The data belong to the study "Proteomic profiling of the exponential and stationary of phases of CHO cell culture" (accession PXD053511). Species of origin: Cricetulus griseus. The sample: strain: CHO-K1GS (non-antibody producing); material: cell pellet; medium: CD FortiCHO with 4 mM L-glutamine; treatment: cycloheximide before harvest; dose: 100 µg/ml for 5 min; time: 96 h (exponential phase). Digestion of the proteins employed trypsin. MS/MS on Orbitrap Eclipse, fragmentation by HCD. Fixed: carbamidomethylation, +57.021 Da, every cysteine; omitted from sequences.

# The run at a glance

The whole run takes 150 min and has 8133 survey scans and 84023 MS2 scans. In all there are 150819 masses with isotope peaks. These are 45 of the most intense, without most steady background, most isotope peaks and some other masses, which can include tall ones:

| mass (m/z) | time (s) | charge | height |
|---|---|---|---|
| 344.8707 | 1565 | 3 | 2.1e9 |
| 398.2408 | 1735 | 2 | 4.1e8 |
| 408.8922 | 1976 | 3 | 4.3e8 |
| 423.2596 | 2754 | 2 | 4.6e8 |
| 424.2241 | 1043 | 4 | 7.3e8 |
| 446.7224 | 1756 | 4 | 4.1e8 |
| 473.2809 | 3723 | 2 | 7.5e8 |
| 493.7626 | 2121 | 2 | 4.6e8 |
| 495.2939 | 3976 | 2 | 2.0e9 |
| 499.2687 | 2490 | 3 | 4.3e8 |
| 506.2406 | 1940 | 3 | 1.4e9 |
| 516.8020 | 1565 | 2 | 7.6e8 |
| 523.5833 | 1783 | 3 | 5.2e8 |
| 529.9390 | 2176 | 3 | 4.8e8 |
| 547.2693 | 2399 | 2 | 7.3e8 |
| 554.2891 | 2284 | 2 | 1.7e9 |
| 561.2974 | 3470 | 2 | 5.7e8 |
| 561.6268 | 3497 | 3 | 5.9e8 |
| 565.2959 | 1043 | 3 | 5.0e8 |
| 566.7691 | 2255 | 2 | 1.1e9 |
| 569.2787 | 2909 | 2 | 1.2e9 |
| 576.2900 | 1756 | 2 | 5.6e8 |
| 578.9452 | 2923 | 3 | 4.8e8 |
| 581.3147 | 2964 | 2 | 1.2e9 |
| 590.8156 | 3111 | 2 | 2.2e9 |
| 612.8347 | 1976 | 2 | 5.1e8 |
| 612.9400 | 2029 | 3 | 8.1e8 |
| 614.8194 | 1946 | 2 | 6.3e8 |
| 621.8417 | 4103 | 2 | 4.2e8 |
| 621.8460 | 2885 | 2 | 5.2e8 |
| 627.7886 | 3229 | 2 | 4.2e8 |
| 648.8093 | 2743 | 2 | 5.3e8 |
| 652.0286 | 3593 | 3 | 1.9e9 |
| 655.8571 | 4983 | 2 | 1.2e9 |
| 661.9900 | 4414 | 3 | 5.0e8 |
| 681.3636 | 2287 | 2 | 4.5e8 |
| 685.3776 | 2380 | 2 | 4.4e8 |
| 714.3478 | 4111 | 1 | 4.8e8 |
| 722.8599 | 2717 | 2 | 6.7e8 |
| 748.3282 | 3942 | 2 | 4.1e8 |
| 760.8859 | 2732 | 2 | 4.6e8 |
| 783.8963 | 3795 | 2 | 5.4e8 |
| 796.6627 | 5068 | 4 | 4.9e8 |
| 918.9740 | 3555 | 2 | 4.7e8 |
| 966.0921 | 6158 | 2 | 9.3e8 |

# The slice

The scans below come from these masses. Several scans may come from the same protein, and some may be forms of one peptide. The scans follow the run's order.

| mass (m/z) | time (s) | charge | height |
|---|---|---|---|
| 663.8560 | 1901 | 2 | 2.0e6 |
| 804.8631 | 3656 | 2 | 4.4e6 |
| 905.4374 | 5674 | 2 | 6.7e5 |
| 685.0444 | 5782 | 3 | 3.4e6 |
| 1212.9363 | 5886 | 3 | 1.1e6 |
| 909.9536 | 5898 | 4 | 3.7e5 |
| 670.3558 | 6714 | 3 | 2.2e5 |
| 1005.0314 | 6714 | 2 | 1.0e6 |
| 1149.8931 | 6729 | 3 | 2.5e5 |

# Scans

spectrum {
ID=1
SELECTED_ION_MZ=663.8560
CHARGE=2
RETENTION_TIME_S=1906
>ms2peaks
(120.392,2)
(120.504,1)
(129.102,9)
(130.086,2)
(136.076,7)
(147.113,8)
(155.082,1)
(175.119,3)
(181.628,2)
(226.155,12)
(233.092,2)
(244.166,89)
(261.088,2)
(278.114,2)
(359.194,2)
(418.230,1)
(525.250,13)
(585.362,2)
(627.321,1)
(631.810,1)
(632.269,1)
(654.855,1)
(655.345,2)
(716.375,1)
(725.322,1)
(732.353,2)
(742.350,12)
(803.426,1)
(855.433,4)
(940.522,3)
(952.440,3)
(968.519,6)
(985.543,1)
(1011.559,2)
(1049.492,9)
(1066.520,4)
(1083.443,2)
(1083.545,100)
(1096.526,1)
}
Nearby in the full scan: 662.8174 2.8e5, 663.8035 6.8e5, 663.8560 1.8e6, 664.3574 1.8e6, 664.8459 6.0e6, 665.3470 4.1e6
Possible sequences: {"RVQNEDLLDPK": 0.99}
Peak assignments: y1-H2O 129.102, y1-NH3 130.086, y1 147.113, y2-H2O 226.155, y2 244.166, y3 359.194, y5 585.362, b5 627.321, parent-H2O(2+) 654.855, parent-NH3(2+) 655.345, b6-NH3 725.322, b6 742.350, b7 855.433, a8 940.522, b8 968.519, b9-NH3 1066.520, b9 1083.545
Looks chimeric with: YNPGYNAEVGDK, charge 2, m/z 663.80; its peaks: b2 278.114, y4 418.230, y7 732.353, y9 952.440, y10 1049.492

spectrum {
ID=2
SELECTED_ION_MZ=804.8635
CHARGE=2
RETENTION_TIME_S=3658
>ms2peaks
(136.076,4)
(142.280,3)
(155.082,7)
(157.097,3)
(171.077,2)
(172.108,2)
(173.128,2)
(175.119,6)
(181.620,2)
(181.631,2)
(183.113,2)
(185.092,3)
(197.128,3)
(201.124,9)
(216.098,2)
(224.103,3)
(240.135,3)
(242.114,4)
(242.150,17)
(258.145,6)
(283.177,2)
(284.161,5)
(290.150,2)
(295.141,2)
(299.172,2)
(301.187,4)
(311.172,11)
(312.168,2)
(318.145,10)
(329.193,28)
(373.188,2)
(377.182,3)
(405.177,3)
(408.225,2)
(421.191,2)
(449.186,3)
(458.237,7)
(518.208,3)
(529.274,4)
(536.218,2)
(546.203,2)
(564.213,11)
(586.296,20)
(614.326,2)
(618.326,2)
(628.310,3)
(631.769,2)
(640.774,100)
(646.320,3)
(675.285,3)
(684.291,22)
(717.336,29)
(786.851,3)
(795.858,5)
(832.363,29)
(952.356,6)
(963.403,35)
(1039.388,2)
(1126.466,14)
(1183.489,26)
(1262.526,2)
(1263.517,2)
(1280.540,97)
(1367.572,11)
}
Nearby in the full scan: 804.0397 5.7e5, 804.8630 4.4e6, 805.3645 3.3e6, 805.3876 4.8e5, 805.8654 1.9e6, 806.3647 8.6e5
Possible sequences: {"AGLSPGYMDMGAEPGR": 0.99}
Peak assignments: imm(Y) 136.076, internal PG 155.082, internal SP-CO 157.097, internal LS-CO 173.128, y1 175.119, internal LS-H2O 183.113, internal SP 185.092, internal LS 201.124, internal SPG-H2O 224.103, internal GLS-H2O 240.135, internal SPG 242.114, b3 242.150, internal GLS 258.145, b4-H2O 311.172, y3-NH3 312.168, internal PGY 318.145, y3 329.193, internal SPGY 405.177, b5-H2O 408.225, internal PGYM 449.186, y4 458.237, y5 529.274, internal PGYMD 564.213, y6 586.296, a7 618.326, b7-H2O 628.310, y12-H2O(2+) 631.769, y12(2+) 640.774, b7 646.320, y13-H2O(2+) 675.285, y13(2+) 684.291, y7 717.336, parent-H2O(2+) 795.858, y8 832.363, y9 963.403, y10 1126.466, y11 1183.489, b13-H2O 1262.526, y12-NH3 1263.517, b13 1280.540, y13 1367.572

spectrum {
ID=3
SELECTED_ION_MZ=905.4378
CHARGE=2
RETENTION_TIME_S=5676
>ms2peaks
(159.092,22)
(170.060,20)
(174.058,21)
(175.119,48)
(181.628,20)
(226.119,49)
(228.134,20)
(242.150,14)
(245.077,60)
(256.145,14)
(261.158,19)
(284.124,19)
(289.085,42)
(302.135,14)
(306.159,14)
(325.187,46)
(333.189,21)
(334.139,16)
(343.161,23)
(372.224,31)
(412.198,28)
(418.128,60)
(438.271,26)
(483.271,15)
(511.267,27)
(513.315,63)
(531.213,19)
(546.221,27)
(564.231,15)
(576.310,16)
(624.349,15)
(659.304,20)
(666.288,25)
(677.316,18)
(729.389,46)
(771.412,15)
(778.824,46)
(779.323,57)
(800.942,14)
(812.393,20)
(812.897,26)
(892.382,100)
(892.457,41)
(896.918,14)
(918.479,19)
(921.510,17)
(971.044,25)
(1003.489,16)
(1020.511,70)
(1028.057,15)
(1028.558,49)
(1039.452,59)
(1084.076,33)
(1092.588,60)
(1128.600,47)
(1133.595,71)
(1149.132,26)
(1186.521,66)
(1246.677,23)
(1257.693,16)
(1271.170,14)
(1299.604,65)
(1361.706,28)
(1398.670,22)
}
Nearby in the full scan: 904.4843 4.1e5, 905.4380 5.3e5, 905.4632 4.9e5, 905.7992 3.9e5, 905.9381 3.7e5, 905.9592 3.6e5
Possible sequences: {"WPQVLFFPEGTCSNK": 0.99}
Peak assignments: imm(W) 159.092, a2 256.145, y2 261.158, internal PEG 284.124, internal PQV 325.187, b3 412.198, internal PQVL 438.271, a4 483.271, b4 511.267, b5 624.349, y6 666.288, b6 771.412, y14(2+) 812.393, y14(2+) M+1 812.897, y8 892.382, parent-NH3(2+) 896.918, b7 918.479, y9 1039.452, y10 1186.521, y11 1299.604, y12 1398.670

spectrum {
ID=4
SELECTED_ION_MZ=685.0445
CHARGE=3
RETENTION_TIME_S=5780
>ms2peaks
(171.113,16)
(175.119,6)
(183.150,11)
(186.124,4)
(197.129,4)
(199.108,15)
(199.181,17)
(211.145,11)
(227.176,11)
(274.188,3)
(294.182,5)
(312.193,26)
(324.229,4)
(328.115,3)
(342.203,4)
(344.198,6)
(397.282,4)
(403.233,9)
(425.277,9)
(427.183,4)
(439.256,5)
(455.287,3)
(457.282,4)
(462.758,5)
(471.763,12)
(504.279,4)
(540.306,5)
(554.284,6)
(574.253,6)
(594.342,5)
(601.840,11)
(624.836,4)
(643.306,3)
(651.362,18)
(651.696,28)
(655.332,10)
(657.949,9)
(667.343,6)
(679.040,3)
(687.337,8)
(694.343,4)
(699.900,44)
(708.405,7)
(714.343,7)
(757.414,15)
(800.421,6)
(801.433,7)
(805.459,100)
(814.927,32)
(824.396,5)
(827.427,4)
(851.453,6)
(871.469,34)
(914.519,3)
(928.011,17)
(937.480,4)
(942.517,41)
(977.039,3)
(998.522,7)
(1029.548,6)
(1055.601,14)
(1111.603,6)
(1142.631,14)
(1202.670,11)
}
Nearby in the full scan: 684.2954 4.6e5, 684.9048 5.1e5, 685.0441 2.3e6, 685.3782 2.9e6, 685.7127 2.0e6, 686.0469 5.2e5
Possible sequences: {"TPLLDDPVFIHPSSVLFR": 0.98}
Peak assignments: a2 171.113, y1 175.119, internal PL-CO 183.150, internal PV 197.129, b2 199.108, internal LL-CO 199.181, internal PL 211.145, internal LL 227.176, b3-H2O 294.182, b3 312.193, internal PLL 324.229, internal DDP 328.115, internal LLD 342.203, internal PVF 344.198, a4 397.282, y7(2+) 403.233, b4 425.277, internal DDPV 427.183, internal PLLD 439.256, internal PVFI 457.282, y8-H2O(2+) 462.758, y8(2+) 471.763, b5 540.306, internal PLLDD 554.284, internal PVFIH 594.342, y10(2+) 601.840, b11(2+) 624.836, y17(3+) 651.362, y17(3+) M+1 651.696, b6 655.332, parent-H2O(3+) 679.040, y12(2+) 699.900, y6 708.405, y13(2+) 757.414, y7 805.459, y14(2+) 814.927, b8 851.453, y15(2+) 871.469, y16(2+) 928.011, y8 942.517, b9 998.522, y9 1055.601, b10 1111.603, y10 1202.670

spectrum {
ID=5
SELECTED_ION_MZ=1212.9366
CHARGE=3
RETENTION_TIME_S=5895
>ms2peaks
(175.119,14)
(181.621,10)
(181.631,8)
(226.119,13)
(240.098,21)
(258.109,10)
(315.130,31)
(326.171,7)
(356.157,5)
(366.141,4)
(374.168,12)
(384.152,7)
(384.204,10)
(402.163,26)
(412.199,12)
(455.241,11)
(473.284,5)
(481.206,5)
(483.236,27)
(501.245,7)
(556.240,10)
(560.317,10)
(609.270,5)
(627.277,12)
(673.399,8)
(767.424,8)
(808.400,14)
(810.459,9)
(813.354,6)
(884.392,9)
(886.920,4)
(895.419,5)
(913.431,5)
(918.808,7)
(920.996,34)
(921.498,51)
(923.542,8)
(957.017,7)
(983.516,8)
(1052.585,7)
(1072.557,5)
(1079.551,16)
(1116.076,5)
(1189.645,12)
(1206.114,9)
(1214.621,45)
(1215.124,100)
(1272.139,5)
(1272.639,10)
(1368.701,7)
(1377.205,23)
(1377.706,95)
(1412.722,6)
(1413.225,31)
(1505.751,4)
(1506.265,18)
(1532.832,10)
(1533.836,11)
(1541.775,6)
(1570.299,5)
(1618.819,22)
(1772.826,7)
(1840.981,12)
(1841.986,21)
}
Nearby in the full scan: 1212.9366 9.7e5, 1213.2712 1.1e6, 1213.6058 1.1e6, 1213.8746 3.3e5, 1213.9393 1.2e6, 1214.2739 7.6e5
Possible sequences: {"(ac)-SQGSPGAWAPLDPTSGSSAPPNPFVHELHLSGLQR": 0.99}
Peak assignments: y1 175.119, internal PGA 226.119, b2-H2O 240.098, b2 258.109, b3 315.130, internal PLD 326.171, a4 374.168, b4-H2O 384.152, internal FVH 384.204, b4 402.163, internal PGAW 412.199, y4 473.284, b5-H2O 481.206, internal PGAWA 483.236, b6 556.240, y5 560.317, b7-H2O 609.270, b7 627.277, y6 673.399, y7 810.459, b8 813.354, b9 884.392, y16(2+) 920.996, y16(2+) M+1 921.498, y8 923.542, y9 1052.585, y10 1189.645, y23-NH3(2+) 1206.114, y23(2+) 1214.621, y23(2+) M+1 1215.124, y24(2+) 1272.139, y24(2+) M+1 1272.639, y26-NH3(2+) 1368.701, y26(2+) 1377.205, y27(2+) 1412.722, y28(2+) 1505.751, y13 1532.832, y13 M+1 1533.836, y16 1840.981, y16 M+1 1841.986

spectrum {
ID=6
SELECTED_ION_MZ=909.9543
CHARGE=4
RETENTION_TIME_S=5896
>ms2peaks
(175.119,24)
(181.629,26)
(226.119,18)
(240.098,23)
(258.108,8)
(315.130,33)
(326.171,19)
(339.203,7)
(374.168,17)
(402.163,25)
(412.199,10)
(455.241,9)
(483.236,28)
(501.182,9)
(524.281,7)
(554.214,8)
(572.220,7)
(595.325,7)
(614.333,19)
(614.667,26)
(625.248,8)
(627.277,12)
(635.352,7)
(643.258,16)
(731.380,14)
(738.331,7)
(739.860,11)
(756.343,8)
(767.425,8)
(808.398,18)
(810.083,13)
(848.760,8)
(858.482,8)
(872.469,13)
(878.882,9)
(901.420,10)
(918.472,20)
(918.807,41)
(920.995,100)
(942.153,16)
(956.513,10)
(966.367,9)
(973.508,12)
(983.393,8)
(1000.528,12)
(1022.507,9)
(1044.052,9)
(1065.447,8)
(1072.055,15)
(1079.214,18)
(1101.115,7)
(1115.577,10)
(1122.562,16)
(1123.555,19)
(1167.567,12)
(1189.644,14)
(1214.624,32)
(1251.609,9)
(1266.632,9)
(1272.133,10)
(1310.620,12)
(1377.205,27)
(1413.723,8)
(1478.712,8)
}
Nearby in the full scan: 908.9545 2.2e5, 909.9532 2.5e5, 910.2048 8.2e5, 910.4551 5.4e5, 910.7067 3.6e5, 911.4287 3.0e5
The same neutral mass as scan 5, at another charge and at about the same time. The peaks in common include scan 5's b4, b7, y1, y10, y16(2+), y23(2+), y24(2+) and y26(2+).
Possible sequences: {"(ac)-SQGSPGAWAPLDPTSGSSAPPNPFVHELHLSGLQR": 0.90}
Peak assignments: y1 175.119, internal PGA 226.119, b2-H2O 240.098, b2 258.108, b3 315.130, internal PLD 326.171, a4 374.168, b4 402.163, internal PGAW 412.199, internal PGAWA 483.236, y10(2+) 595.325, y16(3+) 614.333, y16(3+) M+1 614.667, b7 627.277, y23(3+) 810.083, y15(2+) 872.469, y26(3+) 918.472, y26(3+) M+1 918.807, y16(2+) 920.995, y27(3+) 942.153, y17(2+) 956.513, y20(2+) 1072.055, y31(3+) 1079.214, y21(2+) 1115.577, y10 1189.644, y23(2+) 1214.624, y24(2+) 1272.133, y26(2+) 1377.205

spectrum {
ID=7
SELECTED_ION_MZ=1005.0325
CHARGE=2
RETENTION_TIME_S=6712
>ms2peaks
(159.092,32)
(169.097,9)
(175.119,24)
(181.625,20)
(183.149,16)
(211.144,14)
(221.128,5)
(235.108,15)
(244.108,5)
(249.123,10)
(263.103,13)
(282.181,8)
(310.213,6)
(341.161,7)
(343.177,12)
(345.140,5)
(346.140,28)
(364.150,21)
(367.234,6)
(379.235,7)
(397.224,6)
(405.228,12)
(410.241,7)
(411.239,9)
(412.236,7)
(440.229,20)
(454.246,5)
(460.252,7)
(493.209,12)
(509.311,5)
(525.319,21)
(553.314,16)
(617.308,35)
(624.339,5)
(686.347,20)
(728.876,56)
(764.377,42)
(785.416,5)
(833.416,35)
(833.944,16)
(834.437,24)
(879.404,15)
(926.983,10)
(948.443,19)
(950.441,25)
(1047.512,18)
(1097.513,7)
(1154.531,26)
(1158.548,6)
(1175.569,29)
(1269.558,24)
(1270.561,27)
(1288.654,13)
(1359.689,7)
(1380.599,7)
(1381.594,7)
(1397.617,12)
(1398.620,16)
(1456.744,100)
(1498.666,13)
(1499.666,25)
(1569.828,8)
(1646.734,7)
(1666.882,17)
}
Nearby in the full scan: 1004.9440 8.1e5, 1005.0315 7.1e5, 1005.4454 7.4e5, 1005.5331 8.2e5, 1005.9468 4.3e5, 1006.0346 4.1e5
Possible sequences: {"VGWPLPAIQVDFPEGIDR": 0.99}
Peak assignments: imm(W) 159.092, internal PA 169.097, y1 175.119, internal PL-CO 183.149, internal PL 211.144, internal GW 244.108, internal LPA 282.181, internal GWP 341.161, b3 343.177, internal PLPA 379.235, internal WPL 397.224, internal PAIQ 410.241, a4 412.236, b4 440.229, internal GWPL 454.246, y4 460.252, internal PAIQV 509.311, a5 525.319, b5 553.314, internal PAIQVD 624.339, y6 686.347, y13(2+) 728.876, y14(2+) 785.416, y7 833.416, y15(2+) 833.944, y16(2+) 926.983, y8 948.443, y9 1047.512, y10-NH3 1158.548, y10 1175.569, y11 1288.654, y12 1359.689, y13 1456.744, y14 1569.828, y15 1666.882
Looks chimeric with: DFTFTQDGFADFPDMVR, charge 2, m/z 1004.94; its peaks: b2 263.103, b3 364.150, y3 405.228, y5 617.308, y6 764.377, y7 879.404, y8 950.441, y9 1097.513, y10 1154.531, y11 1269.558, y12 1397.617, y13 1498.666

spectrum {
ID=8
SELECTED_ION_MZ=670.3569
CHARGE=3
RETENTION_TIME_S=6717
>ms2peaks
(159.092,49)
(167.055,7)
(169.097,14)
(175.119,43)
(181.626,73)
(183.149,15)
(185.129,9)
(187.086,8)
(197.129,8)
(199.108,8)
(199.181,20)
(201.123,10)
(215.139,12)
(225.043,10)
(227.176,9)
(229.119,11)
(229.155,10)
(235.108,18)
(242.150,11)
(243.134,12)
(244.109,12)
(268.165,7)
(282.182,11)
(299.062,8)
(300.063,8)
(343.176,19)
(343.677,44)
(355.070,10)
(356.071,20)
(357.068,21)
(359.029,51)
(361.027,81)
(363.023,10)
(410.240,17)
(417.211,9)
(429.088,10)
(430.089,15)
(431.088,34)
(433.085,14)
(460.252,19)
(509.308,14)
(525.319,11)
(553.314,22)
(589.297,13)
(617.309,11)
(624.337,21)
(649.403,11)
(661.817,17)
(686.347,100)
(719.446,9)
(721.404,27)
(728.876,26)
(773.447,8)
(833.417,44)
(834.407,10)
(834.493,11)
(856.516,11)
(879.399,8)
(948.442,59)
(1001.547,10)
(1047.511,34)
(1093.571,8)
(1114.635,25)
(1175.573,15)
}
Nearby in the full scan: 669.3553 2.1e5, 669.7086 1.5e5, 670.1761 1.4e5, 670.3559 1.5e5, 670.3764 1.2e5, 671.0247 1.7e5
Same neutral mass as scan 7, in a different charge state and at about the same time. The peaks in common include that scan's y1, y4, y6, y7, y8, y9, y10 and y13(2+).
Possible sequences: {"VGWPLPAIQVDFPEGIDR": 0.99}
Peak assignments: imm(W) 159.092, internal PA 169.097, y1 175.119, internal AI 185.129, internal ID-CO 201.123, internal ID 229.119, internal IQ 242.150, internal GW 244.109, internal LPA 282.182, b3 343.176, y6(2+) 343.677, internal PAIQ 410.240, y7(2+) 417.211, y4 460.252, internal PAIQV 509.308, a5 525.319, b5 553.314, y5 589.297, internal PAIQVD 624.337, y6 686.347, b7 721.404, y13(2+) 728.876, y7 833.417, b8 834.493, y8 948.442, y9 1047.511, y10 1175.573

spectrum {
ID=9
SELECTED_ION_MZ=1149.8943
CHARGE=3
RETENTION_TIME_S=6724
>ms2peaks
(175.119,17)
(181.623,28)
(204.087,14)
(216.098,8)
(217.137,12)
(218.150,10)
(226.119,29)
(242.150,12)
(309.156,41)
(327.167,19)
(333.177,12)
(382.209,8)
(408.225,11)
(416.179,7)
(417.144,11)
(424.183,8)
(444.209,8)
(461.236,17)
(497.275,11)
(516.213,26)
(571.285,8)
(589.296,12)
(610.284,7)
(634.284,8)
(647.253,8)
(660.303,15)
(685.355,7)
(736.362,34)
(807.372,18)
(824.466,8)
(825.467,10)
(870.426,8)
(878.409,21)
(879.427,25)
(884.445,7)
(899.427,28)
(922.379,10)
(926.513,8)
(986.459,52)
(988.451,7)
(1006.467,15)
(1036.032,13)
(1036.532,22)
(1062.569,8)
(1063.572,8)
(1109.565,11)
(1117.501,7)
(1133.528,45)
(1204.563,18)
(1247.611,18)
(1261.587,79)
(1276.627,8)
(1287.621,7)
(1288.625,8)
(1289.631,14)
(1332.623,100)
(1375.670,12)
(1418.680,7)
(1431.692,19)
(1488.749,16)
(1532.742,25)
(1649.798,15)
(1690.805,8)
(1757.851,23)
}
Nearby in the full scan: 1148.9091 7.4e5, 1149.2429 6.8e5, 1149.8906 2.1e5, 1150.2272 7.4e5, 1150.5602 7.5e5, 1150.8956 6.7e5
Possible sequences: {"MISQEAFAQQLQLSDPQTVAGAFSYFQQDAK": 0.99}
Peak assignments: internal SQ 216.098, a2 217.137, y2 218.150, internal PQ 226.119, internal QL 242.150, internal PQT-H2O 309.156, internal PQT 327.167, y3 333.177, internal SQEA 416.179, y4-NH3 444.209, y4 461.236, internal PQTVA 497.275, y5-H2O 571.285, y5 589.296, b6 660.303, y6 736.362, b7 807.372, y16-H2O(2+) 870.426, b8 878.409, y16(2+) 879.427, y7 899.427, y8 986.459, b9-H2O 988.451, b9 1006.467, b10-NH3 1117.501, y9 1133.528, y10 1204.563, b11 1247.611, y11 1261.587, y23-H2O(2+) 1276.627, y12 1332.623, b12 1375.670, y13 1431.692, b13 1488.749, y14 1532.742, y30-H2O(2+) 1649.798, b15 1690.805, y16 1757.851

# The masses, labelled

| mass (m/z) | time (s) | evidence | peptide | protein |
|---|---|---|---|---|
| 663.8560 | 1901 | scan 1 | RVQNEDLLDPK | Dhx37 |
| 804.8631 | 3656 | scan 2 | AGLSPGYMDMGAEPGR | Lpcat4 |
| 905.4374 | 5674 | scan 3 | WPQVLFFPEGTCSNK | Lpcat4 |
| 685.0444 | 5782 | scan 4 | TPLLDDPVFIHPSSVLFR | Dhx37 |
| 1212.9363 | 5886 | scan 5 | (ac)-SQGSPGAWAPLDPTSGSSAPPNPFVHELHLSGLQR | Lpcat4 |
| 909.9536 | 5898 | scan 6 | (ac)-SQGSPGAWAPLDPTSGSSAPPNPFVHELHLSGLQR | Lpcat4 |
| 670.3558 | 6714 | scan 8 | VGWPLPAIQVDFPEGIDR | Dhx37 |
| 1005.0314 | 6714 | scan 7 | VGWPLPAIQVDFPEGIDR | Dhx37 |
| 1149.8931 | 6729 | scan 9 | MISQEAFAQQLQLSDPQTVAGAFSYFQQDAK | Lpcat4 |

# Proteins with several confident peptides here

- Scans 1, 4, 7 and 8: 3 peptides of Activating signal cointegrator 1 complex subunit 3 (Dhx37, A0A8C2MBM7). These scans cover residues 935-945, 952-969 and 1038-1055 of its 1152 residues.
- Scans 2, 3, 5, 6 and 9: 4 peptides of Lysophosphatidylcholine acyltransferase 4 (Lpcat4, A0A3L7HFB2). These scans cover residues 2-36, 195-209, 336-351 and 354-384 of its 524 residues.